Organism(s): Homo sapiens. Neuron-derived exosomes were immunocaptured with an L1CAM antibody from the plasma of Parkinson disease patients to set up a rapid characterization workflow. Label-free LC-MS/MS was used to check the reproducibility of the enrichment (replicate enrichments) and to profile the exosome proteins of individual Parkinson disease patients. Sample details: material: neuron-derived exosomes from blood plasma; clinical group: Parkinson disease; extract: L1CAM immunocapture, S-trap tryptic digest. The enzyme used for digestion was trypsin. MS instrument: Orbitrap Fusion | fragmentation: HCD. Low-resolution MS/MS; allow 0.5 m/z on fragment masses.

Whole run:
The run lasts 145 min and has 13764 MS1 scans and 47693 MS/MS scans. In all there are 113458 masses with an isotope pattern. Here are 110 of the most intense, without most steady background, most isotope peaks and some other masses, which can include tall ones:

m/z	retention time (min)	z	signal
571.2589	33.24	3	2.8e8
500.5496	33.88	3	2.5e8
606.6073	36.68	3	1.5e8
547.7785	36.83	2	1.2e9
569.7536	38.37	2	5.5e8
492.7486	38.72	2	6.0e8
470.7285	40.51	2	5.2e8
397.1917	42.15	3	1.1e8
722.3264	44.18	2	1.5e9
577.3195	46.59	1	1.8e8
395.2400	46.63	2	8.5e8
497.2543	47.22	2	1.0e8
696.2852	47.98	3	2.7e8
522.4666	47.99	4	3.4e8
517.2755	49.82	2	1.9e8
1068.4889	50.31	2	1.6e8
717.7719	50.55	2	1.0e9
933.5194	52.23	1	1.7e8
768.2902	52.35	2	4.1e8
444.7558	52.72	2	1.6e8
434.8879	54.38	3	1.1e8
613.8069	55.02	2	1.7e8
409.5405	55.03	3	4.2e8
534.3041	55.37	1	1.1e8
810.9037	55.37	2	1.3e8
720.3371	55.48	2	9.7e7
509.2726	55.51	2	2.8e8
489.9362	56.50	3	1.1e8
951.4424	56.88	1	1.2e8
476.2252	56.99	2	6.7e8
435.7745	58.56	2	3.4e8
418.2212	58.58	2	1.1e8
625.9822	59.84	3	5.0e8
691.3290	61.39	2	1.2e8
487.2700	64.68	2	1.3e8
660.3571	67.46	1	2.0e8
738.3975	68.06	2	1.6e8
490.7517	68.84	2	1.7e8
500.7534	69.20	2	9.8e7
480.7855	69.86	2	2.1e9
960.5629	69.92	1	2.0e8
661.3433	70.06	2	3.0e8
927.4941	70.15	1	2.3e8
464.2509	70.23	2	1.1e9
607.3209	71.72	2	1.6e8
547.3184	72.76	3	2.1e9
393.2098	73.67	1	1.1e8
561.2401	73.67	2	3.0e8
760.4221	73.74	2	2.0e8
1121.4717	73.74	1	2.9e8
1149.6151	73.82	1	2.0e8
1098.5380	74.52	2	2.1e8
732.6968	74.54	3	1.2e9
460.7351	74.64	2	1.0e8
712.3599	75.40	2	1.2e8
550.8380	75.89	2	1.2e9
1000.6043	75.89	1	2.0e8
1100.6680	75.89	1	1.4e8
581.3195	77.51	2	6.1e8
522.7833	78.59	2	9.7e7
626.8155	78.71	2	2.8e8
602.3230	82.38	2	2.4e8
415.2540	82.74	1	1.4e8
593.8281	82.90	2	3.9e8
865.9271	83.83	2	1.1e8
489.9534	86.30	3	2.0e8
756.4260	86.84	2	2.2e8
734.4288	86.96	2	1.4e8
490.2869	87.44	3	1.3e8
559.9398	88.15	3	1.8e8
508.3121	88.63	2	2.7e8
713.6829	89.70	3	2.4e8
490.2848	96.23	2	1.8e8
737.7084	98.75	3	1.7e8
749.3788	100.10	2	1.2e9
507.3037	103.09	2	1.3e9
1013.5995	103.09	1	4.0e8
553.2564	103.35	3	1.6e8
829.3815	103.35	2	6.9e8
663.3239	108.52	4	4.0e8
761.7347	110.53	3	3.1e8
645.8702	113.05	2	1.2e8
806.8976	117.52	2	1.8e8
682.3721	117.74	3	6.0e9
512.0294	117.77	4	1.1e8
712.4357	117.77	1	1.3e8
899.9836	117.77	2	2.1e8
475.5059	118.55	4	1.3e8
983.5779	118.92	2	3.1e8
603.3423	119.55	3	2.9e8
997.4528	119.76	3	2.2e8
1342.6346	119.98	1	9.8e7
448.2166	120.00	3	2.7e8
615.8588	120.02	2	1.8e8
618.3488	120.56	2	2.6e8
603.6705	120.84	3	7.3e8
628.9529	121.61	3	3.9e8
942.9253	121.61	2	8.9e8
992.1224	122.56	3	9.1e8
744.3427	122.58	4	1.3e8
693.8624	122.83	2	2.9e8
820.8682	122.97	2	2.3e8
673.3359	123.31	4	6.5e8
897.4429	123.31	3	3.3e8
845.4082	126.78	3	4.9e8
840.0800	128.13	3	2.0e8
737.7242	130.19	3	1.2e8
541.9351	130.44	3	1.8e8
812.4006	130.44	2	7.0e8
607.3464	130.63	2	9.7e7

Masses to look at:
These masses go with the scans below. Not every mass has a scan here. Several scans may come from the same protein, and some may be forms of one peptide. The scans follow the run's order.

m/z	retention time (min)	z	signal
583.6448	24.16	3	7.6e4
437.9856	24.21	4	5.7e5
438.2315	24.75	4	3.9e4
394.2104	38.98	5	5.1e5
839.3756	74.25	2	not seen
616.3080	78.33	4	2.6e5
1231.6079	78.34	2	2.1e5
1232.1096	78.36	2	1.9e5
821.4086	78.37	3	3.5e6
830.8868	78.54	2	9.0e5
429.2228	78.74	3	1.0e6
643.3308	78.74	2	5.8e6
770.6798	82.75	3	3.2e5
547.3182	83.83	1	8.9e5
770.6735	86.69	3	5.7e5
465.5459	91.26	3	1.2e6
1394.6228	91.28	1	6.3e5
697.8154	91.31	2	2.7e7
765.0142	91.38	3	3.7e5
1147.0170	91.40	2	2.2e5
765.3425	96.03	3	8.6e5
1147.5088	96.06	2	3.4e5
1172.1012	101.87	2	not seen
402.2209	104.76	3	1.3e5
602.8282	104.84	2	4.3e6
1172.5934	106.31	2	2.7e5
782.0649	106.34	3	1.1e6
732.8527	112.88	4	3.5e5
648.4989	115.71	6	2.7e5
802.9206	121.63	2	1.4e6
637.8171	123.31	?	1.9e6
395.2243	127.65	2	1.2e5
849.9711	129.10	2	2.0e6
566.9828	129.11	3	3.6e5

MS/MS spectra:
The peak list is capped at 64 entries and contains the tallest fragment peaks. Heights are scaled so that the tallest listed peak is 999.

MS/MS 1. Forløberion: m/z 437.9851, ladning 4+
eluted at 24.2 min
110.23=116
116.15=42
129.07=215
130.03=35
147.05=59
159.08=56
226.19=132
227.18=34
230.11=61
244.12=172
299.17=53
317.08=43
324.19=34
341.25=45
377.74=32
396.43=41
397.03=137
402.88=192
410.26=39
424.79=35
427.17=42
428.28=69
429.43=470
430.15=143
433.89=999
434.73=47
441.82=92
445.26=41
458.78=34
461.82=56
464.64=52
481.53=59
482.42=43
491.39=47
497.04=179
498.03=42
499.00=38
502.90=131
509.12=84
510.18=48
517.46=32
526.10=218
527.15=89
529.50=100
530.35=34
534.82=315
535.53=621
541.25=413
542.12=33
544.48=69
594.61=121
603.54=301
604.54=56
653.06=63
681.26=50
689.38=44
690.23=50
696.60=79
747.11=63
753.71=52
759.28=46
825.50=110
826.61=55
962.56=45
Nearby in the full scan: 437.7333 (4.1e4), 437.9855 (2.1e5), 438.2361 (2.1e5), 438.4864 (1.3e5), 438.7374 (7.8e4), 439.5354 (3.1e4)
Proposed peptides:
1. KDNSVHWERPQKPK [99%]
Peak annotations:
110.23  H immonium
129.07  y1-H2O
147.05  y1
159.08  W immonium
226.19  y2-H2O or b2-H2O
244.12  y2 or b2
402.88  y9^3+
427.17  b4-H2O
441.82  y7^2+
445.26  b4
502.90  y12^3+ or b12^3+
534.82  y8^2+
541.25  y13^3+
594.61  y9-H2O^2+
603.54  y9^2+
653.06  y10^2+
681.26  b6
689.38  b11^2+
696.60  y11^2+

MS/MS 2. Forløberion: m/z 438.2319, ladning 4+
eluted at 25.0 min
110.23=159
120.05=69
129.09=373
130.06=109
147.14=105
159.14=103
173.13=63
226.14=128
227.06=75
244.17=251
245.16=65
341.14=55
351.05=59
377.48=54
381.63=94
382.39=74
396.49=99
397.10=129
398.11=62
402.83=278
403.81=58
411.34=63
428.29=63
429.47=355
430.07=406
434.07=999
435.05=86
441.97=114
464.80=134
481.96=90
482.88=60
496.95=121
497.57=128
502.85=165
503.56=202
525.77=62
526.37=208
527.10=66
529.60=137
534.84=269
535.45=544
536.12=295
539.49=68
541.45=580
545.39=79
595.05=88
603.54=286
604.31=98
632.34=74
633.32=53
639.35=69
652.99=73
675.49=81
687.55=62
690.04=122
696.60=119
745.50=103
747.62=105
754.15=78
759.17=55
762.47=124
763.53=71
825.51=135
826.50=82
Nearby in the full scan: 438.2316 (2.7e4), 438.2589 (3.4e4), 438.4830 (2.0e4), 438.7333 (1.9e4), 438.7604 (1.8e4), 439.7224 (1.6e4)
Against scan 1, this peptide measures about 0.99 Da heavier. Shared peaks include scan 1's y1, y7^2+, y8^2+, y9^2+, y9^3+, y10^2+, y11^2+ and y13^3+.
Proposed peptides:
1. KDN[Deamidated]SVHWERPQKPK [85%]
2. KDNSVHWERPQ[Deamidated]KPK [10%]
Same sequence; the site is what is uncertain.
Peak annotations, assuming the first:
110.23  H immonium
129.09  y1-H2O
147.14  y1
159.14  W immonium
226.14  b2-H2O or y2-H2O
244.17  y2 or b2
341.14  b3-H2O
377.48  y6^2+
402.83  y9^3+
428.29  b4-H2O
434.07  parent-H2O^4+
441.97  y7^2+
464.80  y11^3+
534.84  y8^2+
541.45  y13^3+
545.39  b5
603.54  y9^2+
652.99  y10^2+
690.04  b11^2+
696.60  y11^2+

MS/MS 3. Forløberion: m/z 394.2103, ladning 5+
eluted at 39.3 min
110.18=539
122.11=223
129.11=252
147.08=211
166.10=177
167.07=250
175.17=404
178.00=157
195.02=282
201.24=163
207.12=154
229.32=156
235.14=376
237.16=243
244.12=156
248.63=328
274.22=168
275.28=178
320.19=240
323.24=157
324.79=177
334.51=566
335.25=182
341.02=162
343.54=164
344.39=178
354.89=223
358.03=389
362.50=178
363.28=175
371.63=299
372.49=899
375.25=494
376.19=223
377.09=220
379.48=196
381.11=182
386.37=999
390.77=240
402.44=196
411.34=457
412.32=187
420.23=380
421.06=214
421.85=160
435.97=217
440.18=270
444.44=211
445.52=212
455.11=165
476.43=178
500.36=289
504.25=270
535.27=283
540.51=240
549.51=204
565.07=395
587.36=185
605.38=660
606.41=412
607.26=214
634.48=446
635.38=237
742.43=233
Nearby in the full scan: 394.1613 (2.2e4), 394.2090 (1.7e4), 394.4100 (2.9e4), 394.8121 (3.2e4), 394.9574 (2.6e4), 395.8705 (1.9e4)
Proposed peptides:
1. GHARLVHVEEPHTETVR [99%]
Peak annotations:
110.18  H immonium
167.07  a2
175.17  y1
195.02  b2
274.22  y2
375.25  y3
386.37  b7^2+
420.23  y7^2+
435.97  b8^2+
500.36  b9^2+
504.25  y4
535.27  b5
549.51  y9^2+
565.07  b10^2+
587.36  y5-H2O
605.38  y5
634.48  b6
635.38  b6 isotope
742.43  y6

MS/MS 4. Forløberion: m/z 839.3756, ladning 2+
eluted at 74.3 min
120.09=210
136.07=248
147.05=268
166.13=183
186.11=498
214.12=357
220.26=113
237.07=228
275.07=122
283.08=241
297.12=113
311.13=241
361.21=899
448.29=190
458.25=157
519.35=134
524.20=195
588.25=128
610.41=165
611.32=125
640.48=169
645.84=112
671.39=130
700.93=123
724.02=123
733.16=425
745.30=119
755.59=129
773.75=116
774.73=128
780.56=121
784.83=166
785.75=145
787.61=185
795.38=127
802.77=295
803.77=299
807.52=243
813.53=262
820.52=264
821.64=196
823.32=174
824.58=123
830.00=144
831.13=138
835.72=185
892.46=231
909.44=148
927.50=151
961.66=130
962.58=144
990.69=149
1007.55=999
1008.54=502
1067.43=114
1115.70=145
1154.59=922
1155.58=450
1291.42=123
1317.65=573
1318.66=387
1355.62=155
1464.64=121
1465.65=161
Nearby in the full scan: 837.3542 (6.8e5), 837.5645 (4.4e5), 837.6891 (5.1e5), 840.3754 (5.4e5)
Proposed peptides:
1. NVM[Oxidation]YFN[Deamidated]GNSDASTIK [98%]
Peak annotations:
120.09  F immonium
136.07  Y immonium
147.05  y1
186.11  a2
214.12  b2
361.21  b3 or y3
448.29  y4
519.35  y5
524.20  b4
671.39  b5
733.16  y13^2+
892.46  y9
1007.55  y10
1008.54  y10 isotope
1154.59  y11
1155.58  y11 isotope
1317.65  y12
1318.66  y12 isotope
1464.64  y13

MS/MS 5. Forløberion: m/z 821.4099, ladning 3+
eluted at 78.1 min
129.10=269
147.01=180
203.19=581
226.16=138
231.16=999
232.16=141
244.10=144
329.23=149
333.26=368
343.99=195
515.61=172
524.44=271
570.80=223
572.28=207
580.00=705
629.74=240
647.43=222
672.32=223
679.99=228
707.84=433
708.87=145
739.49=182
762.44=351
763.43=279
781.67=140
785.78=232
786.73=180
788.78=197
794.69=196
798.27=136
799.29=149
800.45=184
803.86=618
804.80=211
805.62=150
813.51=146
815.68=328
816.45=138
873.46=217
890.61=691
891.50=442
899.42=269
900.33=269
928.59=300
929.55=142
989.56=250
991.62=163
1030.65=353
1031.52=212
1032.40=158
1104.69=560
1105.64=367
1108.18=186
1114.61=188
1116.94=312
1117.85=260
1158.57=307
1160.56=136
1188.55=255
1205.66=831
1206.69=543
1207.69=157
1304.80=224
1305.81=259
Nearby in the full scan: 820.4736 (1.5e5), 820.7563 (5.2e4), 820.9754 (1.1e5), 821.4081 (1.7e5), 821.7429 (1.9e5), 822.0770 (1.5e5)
Proposed peptides:
1. TEIDKPSQMQVTDVQDNSISVK [99%]
Peak annotations:
129.10  y1-H2O
203.19  a2
231.16  b2
333.26  y3
580.00  b10^2+
629.74  b11^2+
647.43  y6
679.99  b12^2+
762.44  y7
815.68  parent-H2O^3+
873.46  y8-NH3
890.61  y8
891.50  y8 isotope
899.42  b8
989.56  y9
1030.65  b9
1031.52  b9 isotope
1104.69  y10
1105.64  y10 isotope
1116.94  y20^2+
1158.57  b10 or b21^2+
1205.66  y11
1206.69  y11 isotope
1304.80  y12

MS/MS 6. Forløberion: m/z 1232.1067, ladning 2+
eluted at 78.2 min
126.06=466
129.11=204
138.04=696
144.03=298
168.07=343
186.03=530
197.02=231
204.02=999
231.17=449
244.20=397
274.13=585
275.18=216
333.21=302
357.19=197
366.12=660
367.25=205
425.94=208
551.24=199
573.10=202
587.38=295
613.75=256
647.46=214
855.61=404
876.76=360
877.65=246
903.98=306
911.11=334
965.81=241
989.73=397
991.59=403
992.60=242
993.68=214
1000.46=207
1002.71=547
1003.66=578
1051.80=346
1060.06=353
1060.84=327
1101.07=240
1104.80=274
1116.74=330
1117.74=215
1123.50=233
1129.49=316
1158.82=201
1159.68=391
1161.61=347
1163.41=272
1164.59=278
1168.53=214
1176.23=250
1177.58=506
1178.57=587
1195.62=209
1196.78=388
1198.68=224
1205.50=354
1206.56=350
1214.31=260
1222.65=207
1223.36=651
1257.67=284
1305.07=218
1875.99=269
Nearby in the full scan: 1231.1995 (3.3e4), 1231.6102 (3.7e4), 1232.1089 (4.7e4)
Proposed peptides:
1. TEIDKPSQMQVTDVQDNSISVK with an M+1 precursor [90%]
Peak annotations:
129.11  y1-H2O
231.17  b2
333.21  y3
587.38  b5
647.46  y6
965.81  b17^2+
989.73  y9
1002.71  y18^2+
1060.06  y19^2+
1104.80  y10
1116.74  y20^2+
1158.82  b10 or b21^2+
1205.50  y11
1222.65  parent-H2O^2+
1257.67  b11
1875.99  y17

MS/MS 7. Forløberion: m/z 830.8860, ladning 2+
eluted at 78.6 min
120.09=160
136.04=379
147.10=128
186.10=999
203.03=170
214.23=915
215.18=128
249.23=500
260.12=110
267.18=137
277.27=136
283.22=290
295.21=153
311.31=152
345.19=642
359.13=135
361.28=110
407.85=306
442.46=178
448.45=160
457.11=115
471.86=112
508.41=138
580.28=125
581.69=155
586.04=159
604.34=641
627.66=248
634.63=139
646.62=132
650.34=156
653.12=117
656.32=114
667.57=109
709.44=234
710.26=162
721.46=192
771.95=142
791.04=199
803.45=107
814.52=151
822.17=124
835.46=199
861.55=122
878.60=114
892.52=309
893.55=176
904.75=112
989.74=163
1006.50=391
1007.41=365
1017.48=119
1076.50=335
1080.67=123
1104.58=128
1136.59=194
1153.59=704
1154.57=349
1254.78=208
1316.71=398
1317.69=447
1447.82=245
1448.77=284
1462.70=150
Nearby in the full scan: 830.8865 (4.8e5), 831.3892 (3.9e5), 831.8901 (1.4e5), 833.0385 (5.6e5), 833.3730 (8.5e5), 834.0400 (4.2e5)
Against scan 4, this peptide measures about 16.98 Da lighter. Recurring here: scan 4's b2, y1, y4 and y9. Moved by the same mass: scan 4's y13 to 1447.82.
Proposed peptides:
1. NVMYFNGNSDASTIK [99%]
Peak annotations:
120.09  F immonium
136.04  Y immonium
147.10  y1
186.10  a2
214.23  b2
260.12  y2
345.19  b3
361.28  y3
448.45  y4
508.41  b4
721.46  y7
822.17  parent-H2O^2+
835.46  y8
892.52  y9
893.55  y9 isotope
1006.50  y10
1136.59  y11-NH3
1153.59  y11
1154.57  y11 isotope
1316.71  y12
1447.82  y13

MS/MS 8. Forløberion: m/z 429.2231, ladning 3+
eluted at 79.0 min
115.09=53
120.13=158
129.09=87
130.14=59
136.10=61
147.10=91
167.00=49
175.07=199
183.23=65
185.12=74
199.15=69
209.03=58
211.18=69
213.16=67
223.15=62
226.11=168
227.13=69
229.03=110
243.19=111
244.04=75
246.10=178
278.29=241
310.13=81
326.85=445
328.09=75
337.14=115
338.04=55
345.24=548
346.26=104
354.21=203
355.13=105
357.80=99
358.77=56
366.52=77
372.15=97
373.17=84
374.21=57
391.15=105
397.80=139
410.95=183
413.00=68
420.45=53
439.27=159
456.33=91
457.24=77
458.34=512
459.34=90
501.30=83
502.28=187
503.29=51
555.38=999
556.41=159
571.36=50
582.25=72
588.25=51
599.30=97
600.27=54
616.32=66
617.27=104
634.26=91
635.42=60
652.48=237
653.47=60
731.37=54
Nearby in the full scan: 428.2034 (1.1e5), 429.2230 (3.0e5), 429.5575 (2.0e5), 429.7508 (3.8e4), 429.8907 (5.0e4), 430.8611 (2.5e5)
Proposed peptides:
1. ENQFDPPIVAR [99%]
Peak annotations:
120.13  F immonium
175.07  y1
226.11  b2-H2O
246.10  y2
278.29  y5^2+
326.85  y6^2+
345.24  y3
354.21  b3-H2O
372.15  b3
458.34  y4
459.34  y4 isotope
501.30  b4-H2O
555.38  y5
634.26  b5
652.48  y6
653.47  y6 isotope
731.37  b6

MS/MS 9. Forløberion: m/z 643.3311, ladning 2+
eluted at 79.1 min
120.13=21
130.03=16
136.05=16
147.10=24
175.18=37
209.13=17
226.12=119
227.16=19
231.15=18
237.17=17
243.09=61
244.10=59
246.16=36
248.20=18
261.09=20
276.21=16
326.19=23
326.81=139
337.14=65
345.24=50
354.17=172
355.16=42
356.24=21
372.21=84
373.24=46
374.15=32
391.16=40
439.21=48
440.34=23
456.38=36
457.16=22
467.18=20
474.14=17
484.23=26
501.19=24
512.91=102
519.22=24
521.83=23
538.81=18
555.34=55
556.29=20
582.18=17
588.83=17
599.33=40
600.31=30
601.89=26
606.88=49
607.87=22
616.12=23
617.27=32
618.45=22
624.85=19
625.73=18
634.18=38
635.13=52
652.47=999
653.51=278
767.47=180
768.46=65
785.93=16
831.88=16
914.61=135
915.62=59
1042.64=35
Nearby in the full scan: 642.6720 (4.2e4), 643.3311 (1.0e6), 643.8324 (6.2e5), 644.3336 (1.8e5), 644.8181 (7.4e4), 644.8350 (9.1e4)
Same neutral mass as scan 8, in a different charge state and at about the same time. Recurring here: scan 8's b3, b5, y1, y2, y3, y5, y6 and y6^2+.
Proposed peptides:
1. ENQFDPPIVAR [99%]
Peak annotations:
120.13  F immonium
175.18  y1
226.12  b2-H2O
244.10  b2
246.16  y2
326.81  y6^2+
345.24  y3
354.17  b3-H2O
372.21  b3
501.19  b4-H2O
512.91  y9-H2O^2+
519.22  b4
521.83  y9^2+
555.34  y5
556.29  y5 isotope
617.27  b5-NH3
634.18  b5
652.47  y6
653.51  y6 isotope
767.47  y7
768.46  y7 isotope
914.61  y8
915.62  y8 isotope
1042.64  y9

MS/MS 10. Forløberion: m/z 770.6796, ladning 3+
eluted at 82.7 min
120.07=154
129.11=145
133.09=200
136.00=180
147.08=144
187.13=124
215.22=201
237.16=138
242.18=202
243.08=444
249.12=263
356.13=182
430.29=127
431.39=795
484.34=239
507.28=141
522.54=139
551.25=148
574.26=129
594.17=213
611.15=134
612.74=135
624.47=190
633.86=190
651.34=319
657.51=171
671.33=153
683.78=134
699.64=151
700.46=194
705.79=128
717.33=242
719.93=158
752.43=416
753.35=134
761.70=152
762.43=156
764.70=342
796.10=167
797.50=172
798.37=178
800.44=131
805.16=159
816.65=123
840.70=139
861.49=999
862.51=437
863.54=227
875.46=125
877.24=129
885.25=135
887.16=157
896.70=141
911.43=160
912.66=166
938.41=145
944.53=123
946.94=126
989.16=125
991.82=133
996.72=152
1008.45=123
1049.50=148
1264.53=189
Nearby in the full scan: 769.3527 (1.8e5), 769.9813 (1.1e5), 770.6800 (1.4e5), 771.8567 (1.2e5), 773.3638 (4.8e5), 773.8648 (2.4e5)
Proposed peptides:
1. LELQGC[Carbamidomethyl]EVNGC[Carbamidomethyl]STPLGM[Oxidation]ENGK with an M+1 precursor [95%]
Peak annotations:
129.11  y1-H2O
147.08  y1
187.13  y2-NH3
215.22  a2
243.08  b2
356.13  b3
430.29  y4-NH3
431.39  y8^2+
484.34  b4
551.25  b10^2+
594.17  y5
633.86  y12^2+
651.34  y6
805.16  y15^2+
861.49  y8
862.51  y8 isotope
885.25  y16^2+
911.43  b8-H2O
944.53  y9-H2O
996.72  b18^2+
1049.50  y10

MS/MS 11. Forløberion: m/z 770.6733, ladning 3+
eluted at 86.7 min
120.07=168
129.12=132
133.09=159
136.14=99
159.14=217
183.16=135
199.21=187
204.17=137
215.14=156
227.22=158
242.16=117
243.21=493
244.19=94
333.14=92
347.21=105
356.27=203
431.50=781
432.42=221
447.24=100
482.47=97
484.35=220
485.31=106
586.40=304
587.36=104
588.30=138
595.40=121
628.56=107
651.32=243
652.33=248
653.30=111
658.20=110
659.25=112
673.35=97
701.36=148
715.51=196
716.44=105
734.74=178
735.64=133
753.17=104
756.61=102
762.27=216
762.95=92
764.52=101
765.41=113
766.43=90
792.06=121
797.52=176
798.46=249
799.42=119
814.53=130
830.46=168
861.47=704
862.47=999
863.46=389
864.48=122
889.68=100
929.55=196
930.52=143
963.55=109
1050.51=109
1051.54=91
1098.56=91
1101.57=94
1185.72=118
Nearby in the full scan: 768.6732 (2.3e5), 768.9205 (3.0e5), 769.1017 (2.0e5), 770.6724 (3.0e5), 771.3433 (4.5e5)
Proposed peptides:
1. LELQGC[Carbamidomethyl]EVNGC[Carbamidomethyl]STPLGM[Oxidation]EN[Deamidated]GK [85%]
Peak annotations:
204.17  y2
215.14  a2
243.21  b2
356.27  b3
482.47  y9^2+
484.35  b4
595.40  y5
652.33  y6
653.30  y6 isotope
673.35  a6
701.36  b6
764.52  b14-H2O^2+
765.41  y7
830.46  b7
862.47  y8
863.46  y8 isotope
929.55  b8
930.52  b8 isotope
963.55  y9
1050.51  y10
1051.54  y10 isotope

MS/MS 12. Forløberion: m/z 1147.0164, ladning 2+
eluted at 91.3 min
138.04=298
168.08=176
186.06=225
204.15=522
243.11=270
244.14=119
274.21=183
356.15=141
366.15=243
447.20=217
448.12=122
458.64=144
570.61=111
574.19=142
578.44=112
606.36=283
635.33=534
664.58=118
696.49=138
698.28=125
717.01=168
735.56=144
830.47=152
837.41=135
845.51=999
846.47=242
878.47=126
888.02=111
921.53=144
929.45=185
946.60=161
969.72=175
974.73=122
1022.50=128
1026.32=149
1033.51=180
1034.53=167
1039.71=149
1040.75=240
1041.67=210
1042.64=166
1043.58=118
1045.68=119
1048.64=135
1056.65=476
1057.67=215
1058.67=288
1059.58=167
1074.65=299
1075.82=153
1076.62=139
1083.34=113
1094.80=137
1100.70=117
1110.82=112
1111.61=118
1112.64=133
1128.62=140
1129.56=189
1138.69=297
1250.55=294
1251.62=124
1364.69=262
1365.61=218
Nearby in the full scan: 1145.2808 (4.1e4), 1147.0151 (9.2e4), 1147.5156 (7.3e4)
Relative to scan 11, this peptide measures about 16.98 Da lighter. The peaks in common include that scan's b2, b3, b7, b8 and y2. Moved by the same mass: that scan's y6 to 635.33, y8 to 845.51, y9 to 946.60, y10 to 1033.51.
Proposed peptides:
1. LELQGC[Carbamidomethyl]EVNGC[Carbamidomethyl]STPLGMENGK [99%]
Peak annotations:
186.06  y2-H2O
204.15  y2
243.11  b2
356.15  b3
447.20  y4
635.33  y6
830.47  b7
845.51  y8
846.47  y8 isotope
929.45  b8
946.60  y9
969.72  y18^2+
1033.51  y10
1250.55  y12
1251.62  y12 isotope
1364.69  y13
1365.61  y13 isotope

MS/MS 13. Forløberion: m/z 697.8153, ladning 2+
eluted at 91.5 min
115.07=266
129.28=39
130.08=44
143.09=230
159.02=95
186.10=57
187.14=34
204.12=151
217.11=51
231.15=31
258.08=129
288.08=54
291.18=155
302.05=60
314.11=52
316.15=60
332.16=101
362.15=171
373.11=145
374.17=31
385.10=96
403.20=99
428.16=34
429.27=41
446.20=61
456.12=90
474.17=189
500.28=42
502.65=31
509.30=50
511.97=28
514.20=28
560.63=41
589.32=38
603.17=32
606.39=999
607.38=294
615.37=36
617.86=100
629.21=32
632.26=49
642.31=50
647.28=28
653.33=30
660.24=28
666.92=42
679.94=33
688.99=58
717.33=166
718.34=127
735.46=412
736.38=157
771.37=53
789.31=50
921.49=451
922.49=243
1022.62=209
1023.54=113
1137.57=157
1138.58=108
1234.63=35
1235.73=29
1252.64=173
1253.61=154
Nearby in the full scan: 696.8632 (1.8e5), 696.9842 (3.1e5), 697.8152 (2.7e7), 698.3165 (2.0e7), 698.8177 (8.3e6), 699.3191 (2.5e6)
Proposed peptides:
1. AADDTWEPFASGK [99%]
Peak annotations:
115.07  a2
130.08  y1-NH3
143.09  b2
159.02  W immonium
186.10  y2-H2O
204.12  y2
258.08  b3
291.18  y3
362.15  y4
373.11  b4
374.17  b4 isotope
446.20  a5
456.12  b5-H2O
474.17  b5
509.30  y5
511.97  y9^2+
589.32  y6-NH3
606.39  y6
607.38  y6 isotope
617.86  y11-H2O^2+
632.26  a6
642.31  b6-H2O
653.33  y12-H2O^2+
660.24  b6
688.99  parent-H2O^2+
717.33  y7-H2O
735.46  y7
736.38  y7 isotope
771.37  b7-H2O
789.31  b7
921.49  y8
922.49  y8 isotope
1022.62  y9
1023.54  y9 isotope
1137.57  y10
1138.58  y10 isotope
1234.63  y11-H2O
1235.73  y11-H2O isotope
1252.64  y11
1253.61  y11 isotope

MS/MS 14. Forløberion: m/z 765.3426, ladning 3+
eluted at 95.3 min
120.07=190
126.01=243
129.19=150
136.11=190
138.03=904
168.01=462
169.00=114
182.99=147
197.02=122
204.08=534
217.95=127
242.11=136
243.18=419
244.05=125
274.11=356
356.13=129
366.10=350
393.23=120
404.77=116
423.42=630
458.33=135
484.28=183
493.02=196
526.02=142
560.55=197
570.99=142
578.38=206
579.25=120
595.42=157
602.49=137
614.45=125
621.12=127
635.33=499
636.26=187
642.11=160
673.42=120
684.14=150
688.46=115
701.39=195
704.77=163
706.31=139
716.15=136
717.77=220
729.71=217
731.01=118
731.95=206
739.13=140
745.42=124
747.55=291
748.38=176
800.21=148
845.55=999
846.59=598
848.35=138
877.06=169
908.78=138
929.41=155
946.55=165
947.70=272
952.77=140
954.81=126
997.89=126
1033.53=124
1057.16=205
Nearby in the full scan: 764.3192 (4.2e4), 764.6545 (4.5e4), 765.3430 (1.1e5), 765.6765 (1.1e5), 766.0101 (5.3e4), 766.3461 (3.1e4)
Compared with scan 12, the neutral mass is about 0.99 Da heavier. The peaks in common include scan 12's b2, y2, y6, y8, y9 and y10.
Proposed peptides:
1. LELQGC[Carbamidomethyl]EVN[Deamidated]GC[Carbamidomethyl]STPLGMENGK [95%]
Peak annotations:
129.19  y1-H2O
204.08  y2
243.18  b2
423.42  y8^2+
484.28  b4
578.38  y5
635.33  y6
636.26  y6 isotope
673.42  a6
701.39  b6
748.38  y7
845.55  y8
846.59  y8 isotope
946.55  y9
1033.53  y10

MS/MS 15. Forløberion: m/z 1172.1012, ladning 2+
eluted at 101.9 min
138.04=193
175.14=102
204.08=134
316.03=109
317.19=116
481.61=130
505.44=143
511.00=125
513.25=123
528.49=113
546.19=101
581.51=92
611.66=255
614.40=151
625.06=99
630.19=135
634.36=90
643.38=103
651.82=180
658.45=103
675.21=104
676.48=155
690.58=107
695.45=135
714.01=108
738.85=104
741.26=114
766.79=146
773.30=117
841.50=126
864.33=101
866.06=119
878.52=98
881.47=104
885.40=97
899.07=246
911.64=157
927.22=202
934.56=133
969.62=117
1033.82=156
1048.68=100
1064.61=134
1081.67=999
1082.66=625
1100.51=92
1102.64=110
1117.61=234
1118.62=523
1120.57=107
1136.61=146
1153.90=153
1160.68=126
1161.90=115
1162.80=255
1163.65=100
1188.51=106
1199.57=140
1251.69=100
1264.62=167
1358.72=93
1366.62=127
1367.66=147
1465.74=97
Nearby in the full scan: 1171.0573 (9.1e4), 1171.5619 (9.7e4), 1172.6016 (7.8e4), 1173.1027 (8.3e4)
Proposed peptides:
1. TETITGFQVDAVPANGQTPIQR [90%]
Peak annotations:
175.14  y1
513.25  y4
546.19  b5
614.40  y5
878.52  b8
1064.61  a10 or y10-NH3
1081.67  y10
1082.66  y10 isotope
1251.69  y12
1366.62  y13
1465.74  y14

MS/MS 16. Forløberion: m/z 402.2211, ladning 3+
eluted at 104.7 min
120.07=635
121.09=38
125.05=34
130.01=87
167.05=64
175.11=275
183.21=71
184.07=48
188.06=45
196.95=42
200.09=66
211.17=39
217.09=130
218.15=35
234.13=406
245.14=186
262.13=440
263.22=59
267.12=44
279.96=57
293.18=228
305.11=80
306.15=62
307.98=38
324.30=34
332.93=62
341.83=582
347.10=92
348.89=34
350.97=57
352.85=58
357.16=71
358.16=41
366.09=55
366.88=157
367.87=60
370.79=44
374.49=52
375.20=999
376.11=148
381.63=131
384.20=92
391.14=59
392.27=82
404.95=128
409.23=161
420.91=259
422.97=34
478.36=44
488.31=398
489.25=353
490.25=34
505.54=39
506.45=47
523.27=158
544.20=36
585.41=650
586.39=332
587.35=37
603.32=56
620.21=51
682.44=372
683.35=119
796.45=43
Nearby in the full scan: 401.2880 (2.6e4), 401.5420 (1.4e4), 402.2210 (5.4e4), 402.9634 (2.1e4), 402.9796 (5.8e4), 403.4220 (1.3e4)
Proposed peptides:
1. NFFNPPIISR [99%]
Peak annotations:
120.07  F immonium
175.11  y1
234.13  a2
245.14  b2-NH3 or y2-NH3
262.13  y2 or b2
293.18  y5^2+
341.83  y6^2+
375.20  y3
376.11  y3 isotope
391.14  b3-H2O
409.23  b3
488.31  y4
523.27  b4
585.41  y5
586.39  y5 isotope
620.21  b5
682.44  y6
683.35  y6 isotope
796.45  y7

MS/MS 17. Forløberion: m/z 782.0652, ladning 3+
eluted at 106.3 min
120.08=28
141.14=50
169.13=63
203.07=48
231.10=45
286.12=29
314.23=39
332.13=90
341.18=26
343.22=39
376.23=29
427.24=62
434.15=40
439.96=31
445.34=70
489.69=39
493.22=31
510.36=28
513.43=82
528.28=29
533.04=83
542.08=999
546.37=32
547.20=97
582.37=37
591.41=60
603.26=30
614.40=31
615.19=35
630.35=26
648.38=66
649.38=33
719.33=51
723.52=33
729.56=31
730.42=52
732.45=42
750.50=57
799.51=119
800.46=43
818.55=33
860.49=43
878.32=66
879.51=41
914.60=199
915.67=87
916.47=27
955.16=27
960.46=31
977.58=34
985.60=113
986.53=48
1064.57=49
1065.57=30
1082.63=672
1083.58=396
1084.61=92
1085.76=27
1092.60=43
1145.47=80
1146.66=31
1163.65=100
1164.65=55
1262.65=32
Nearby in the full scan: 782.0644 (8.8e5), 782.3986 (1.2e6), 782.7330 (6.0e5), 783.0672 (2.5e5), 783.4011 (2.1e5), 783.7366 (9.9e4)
Against scan 15, the neutral mass is about 0.99 Da heavier. Shared peaks include that scan's b5, y4 and y5.
Proposed peptides:
1. TETITGFQVDAVPAN[Deamidated]GQTPIQR [90%]
2. TETITGFQVDAVPANGQ[Deamidated]TPIQR [5%]
Same sequence; the site is what is uncertain.
Peak annotations, assuming the first:
120.08  F immonium
231.10  b2
314.23  b3-H2O
332.13  b3
445.34  b4
513.43  y4
533.04  y10-H2O^2+
542.08  y10^2+
546.37  b5
591.41  y11^2+
614.40  y5
732.45  b7-H2O
750.50  b7
799.51  y7
800.46  y7 isotope
860.49  b8-H2O
914.60  y8
915.67  y8 isotope
977.58  b9
985.60  y9
986.53  y9 isotope
1082.63  y10
1083.58  y10 isotope
1092.60  b10
1163.65  b11
1262.65  b12

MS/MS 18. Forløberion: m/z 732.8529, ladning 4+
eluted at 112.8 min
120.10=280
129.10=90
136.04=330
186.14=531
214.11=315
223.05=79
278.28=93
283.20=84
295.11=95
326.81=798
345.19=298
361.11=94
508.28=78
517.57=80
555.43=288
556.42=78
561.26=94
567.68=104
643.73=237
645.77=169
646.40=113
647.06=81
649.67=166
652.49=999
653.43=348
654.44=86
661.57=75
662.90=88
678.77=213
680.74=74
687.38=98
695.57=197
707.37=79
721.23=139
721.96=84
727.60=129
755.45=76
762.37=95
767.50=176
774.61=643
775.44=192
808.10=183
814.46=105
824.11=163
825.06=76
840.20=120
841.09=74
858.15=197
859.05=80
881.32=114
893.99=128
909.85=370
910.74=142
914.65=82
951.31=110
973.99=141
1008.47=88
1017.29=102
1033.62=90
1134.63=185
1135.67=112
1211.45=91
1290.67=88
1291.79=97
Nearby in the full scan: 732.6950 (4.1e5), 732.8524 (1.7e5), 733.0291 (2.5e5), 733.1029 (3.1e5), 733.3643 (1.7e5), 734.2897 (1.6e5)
Relative to scan 9, this peptide measures about 1642.73 Da heavier. Shared peaks include scan 9's y5, y6, y6^2+, y7 and y8.
Proposed peptides:
1. NVMYFN[Deamidated]GNSDASTIKENQFDPPIVAR [60%]
2. NVMYFNGNSDASTIKEN[Deamidated]QFDPPIVAR [10%]
3. NVMYFNGN[Deamidated]SDASTIKENQFDPPIVAR [10%]
Peak annotations, assuming the first:
120.10  F immonium
136.04  Y immonium
186.14  a2
214.11  b2
278.28  y5^2+
326.81  y6^2+
345.19  b3 or y3
508.28  b4
555.43  y5
556.42  y5 isotope
652.49  y6
653.43  y6 isotope
707.37  y12^2+
767.50  y7
808.10  y22^3+
814.46  y14^2+
858.15  y15^2+
914.65  y8
951.31  y17^2+
1211.45  y22^2+

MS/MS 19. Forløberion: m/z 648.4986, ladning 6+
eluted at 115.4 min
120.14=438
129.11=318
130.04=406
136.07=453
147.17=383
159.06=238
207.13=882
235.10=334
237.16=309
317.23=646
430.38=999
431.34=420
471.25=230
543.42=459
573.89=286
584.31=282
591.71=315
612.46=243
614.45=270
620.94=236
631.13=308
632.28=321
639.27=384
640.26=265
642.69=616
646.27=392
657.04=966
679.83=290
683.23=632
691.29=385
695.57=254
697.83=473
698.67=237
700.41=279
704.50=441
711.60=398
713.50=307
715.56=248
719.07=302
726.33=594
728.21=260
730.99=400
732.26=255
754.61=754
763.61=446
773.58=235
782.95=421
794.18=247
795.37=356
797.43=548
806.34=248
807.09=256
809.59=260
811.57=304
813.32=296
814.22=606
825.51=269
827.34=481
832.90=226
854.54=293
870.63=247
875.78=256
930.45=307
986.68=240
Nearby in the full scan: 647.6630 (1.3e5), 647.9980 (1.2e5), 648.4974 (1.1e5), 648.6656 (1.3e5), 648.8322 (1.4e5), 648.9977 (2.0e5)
Proposed peptides:
1. SFVHLEPMSHELPC[Carbamidomethyl]GHTQTVQAHYILN[Deamidated]GGTLLGLK [65%]
2. SFVHLEPMSHELPC[Carbamidomethyl]GHTQTVQAHYILNGGTLLGLK with an M+1 precursor [5%]
Either deamidation, or the instrument picked a heavier isotope.
Peak annotations, assuming the first:
120.14  F immonium
129.11  y1-H2O
136.07  Y immonium
147.17  y1
207.13  a2
235.10  b2
317.23  y3
430.38  y4
471.25  b4
543.42  y5
584.31  b5
700.41  y13^2+
704.50  b12^2+
713.50  b6
763.61  b20^3+
806.34  b21^3+
827.34  y23^3+
832.90  b14^2+
875.78  b23^3+
986.68  y10

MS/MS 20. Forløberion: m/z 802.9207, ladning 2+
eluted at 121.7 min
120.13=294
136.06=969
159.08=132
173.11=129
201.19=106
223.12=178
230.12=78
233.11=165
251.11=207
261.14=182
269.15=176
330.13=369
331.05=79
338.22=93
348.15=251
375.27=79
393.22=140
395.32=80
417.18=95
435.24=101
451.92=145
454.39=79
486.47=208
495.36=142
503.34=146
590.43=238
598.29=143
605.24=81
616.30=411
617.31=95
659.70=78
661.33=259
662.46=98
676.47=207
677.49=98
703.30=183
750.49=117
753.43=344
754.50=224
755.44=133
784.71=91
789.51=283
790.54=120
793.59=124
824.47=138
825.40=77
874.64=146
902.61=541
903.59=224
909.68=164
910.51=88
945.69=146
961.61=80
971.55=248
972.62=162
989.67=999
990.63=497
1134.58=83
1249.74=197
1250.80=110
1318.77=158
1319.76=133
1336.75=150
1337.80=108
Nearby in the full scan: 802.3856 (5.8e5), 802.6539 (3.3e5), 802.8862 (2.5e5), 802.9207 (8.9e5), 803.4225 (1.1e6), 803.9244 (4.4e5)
Proposed peptides:
1. RYTIAALLSPYSYS [99%]
Peak annotations:
136.06  Y immonium
251.11  y2-H2O
269.15  y2
338.22  y3-H2O
393.22  a3
395.32  b7^2+
451.92  b8^2+
495.36  b9^2+
598.29  y5-H2O
605.24  b5
616.30  y5
617.31  y5 isotope
676.47  b6
677.49  b6 isotope
703.30  y6
750.49  b13^2+
789.51  b7
790.54  b7 isotope
874.64  a8
902.61  b8
903.59  b8 isotope
961.61  a9
971.55  b9-H2O
989.67  b9
990.63  b9 isotope
1249.74  b11
1250.80  b11 isotope
1318.77  b12-H2O
1336.75  b12
1337.80  b12 isotope

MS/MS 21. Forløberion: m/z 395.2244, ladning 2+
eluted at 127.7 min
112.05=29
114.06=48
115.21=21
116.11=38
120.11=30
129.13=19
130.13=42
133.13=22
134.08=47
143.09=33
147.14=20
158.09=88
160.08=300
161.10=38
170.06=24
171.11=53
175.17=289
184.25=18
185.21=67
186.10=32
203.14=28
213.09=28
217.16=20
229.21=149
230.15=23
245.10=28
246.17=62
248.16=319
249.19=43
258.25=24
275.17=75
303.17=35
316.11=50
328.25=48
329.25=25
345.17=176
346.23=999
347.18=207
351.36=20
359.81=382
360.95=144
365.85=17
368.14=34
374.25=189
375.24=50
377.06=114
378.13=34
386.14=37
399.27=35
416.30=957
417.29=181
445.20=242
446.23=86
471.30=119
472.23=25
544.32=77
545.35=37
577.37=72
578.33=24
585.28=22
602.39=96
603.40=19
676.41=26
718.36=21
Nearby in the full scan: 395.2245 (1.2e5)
Proposed peptides:
1. ALC[Carbamidomethyl]AKAR [99%]
Peak annotations:
158.09  y1-NH3
175.17  y1
185.21  b2
229.21  y2-NH3
246.17  y2
345.17  b3
359.81  y6^2+
374.25  y3
375.24  y3 isotope
416.30  b4
417.29  b4 isotope
445.20  y4
446.23  y4 isotope
544.32  b5
545.35  b5 isotope
718.36  y6

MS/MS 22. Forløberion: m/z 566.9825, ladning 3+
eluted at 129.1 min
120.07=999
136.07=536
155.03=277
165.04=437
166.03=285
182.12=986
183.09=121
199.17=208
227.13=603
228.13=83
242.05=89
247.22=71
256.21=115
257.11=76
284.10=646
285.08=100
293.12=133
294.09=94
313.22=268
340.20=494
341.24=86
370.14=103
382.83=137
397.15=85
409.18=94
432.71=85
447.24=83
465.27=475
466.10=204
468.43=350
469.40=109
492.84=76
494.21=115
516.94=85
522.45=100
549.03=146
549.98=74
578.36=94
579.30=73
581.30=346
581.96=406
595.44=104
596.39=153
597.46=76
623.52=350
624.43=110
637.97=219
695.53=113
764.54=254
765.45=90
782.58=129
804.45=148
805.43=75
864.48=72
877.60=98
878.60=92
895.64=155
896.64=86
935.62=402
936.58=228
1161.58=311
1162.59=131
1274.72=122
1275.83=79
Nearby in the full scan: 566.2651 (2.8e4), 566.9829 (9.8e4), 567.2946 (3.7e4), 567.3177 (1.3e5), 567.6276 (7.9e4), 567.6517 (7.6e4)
Proposed peptides:
1. LLLQQVSLPELPGEY [99%]
Peak annotations:
136.07  Y immonium
182.12  y1
199.17  a2
227.13  b2
293.12  y2-H2O
340.20  b3
382.83  b7-H2O^2+
447.24  y4-H2O
465.27  y4
466.10  y4 isotope
468.43  b4
469.40  b4 isotope
578.36  y5
596.39  b5
597.46  b5 isotope
695.53  b6
764.54  b7-H2O
765.45  b7-H2O isotope
782.58  b7
804.45  y7
805.43  y7 isotope
877.60  b8-H2O
895.64  b8
896.64  b8 isotope

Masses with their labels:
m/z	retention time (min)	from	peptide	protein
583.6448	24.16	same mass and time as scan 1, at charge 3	KDNSVHWERPQKPK	A2M
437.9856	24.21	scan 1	KDNSVHWERPQKPK	A2M
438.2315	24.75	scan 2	KDN[Deamidated]SVHWERPQKPK (site uncertain)	A2M
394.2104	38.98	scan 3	GHARLVHVEEPHTETVR	A2M
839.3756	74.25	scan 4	NVM[Oxidation]YFN[Deamidated]GNSDASTIK	F5
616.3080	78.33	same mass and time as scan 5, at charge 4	TEIDKPSQMQVTDVQDNSISVK	FN1
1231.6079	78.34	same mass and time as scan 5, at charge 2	TEIDKPSQMQVTDVQDNSISVK	FN1
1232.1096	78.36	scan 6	TEIDKPSQMQVTDVQDNSISVK with an M+1 precursor	FN1
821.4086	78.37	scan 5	TEIDKPSQMQVTDVQDNSISVK	FN1
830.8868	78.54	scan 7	NVMYFNGNSDASTIK	F5
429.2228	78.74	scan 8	ENQFDPPIVAR	F5
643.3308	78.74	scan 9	ENQFDPPIVAR	F5
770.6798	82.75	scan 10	LELQGC[Carbamidomethyl]EVNGC[Carbamidomethyl]STPLGM[Oxidation]ENGK with an M+1 precursor	F5
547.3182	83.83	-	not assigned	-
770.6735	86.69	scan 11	LELQGC[Carbamidomethyl]EVNGC[Carbamidomethyl]STPLGM[Oxidation]EN[Deamidated]GK	F5
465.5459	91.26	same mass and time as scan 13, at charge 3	AADDTWEPFASGK	TTR
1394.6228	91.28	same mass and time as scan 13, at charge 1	AADDTWEPFASGK	TTR
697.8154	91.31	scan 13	AADDTWEPFASGK	TTR
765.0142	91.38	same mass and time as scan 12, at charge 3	LELQGC[Carbamidomethyl]EVNGC[Carbamidomethyl]STPLGMENGK	F5
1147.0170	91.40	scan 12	LELQGC[Carbamidomethyl]EVNGC[Carbamidomethyl]STPLGMENGK	F5
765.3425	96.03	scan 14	LELQGC[Carbamidomethyl]EVN[Deamidated]GC[Carbamidomethyl]STPLGMENGK	F5
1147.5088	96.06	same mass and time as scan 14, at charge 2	LELQGC[Carbamidomethyl]EVN[Deamidated]GC[Carbamidomethyl]STPLGMENGK	F5
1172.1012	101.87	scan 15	TETITGFQVDAVPANGQTPIQR	FN1
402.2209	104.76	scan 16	NFFNPPIISR	F5
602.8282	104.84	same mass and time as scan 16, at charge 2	NFFNPPIISR	F5
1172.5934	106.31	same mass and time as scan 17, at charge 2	TETITGFQVDAVPAN[Deamidated]GQTPIQR (site uncertain)	FN1
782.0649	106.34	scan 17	TETITGFQVDAVPAN[Deamidated]GQTPIQR (site uncertain)	FN1
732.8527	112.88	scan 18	NVMYFN[Deamidated]GNSDASTIKENQFDPPIVAR (uncertain)	F5
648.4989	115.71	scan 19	SFVHLEPMSHELPC[Carbamidomethyl]GHTQTVQAHYILN[Deamidated]GGTLLGLK (uncertain)	A2M, if the peptide is right
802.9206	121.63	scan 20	RYTIAALLSPYSYS	TTR
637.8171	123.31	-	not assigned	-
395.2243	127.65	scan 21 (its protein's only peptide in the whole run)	ALC[Carbamidomethyl]AKAR	PPP4C (rests on one peptide)
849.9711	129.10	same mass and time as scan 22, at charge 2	LLLQQVSLPELPGEY	A2M
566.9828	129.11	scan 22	LLLQQVSLPELPGEY	A2M

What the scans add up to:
- Scans 1, 2, 3 and 22: 3 peptides of Alpha-2-macroglobulin (A2M, P01023). These scans cover residues 716-732, 1177-1190 and 1298-1312 of its 1474 residues. Scan 19 may belong here too.
- Scans 4, 7, 8, 9, 10, 11, 12, 14, 16 and 18: 5 peptides of Coagulation factor V (F5, P12259). These scans cover residues 2014-2039, 2056-2076 and 2190-2199 of its 2224 residues.
- Scans 5, 6, 15 and 17: 2 peptides of Fibronectin (FN1, P02751). These scans cover residues 1631-1652 and 1929-1950 of its 2477 residues.
- Scans 13 and 20: 2 peptides of Transthyretin (TTR, P02766). These scans cover residues 56-68 and 124-137 of its 147 residues.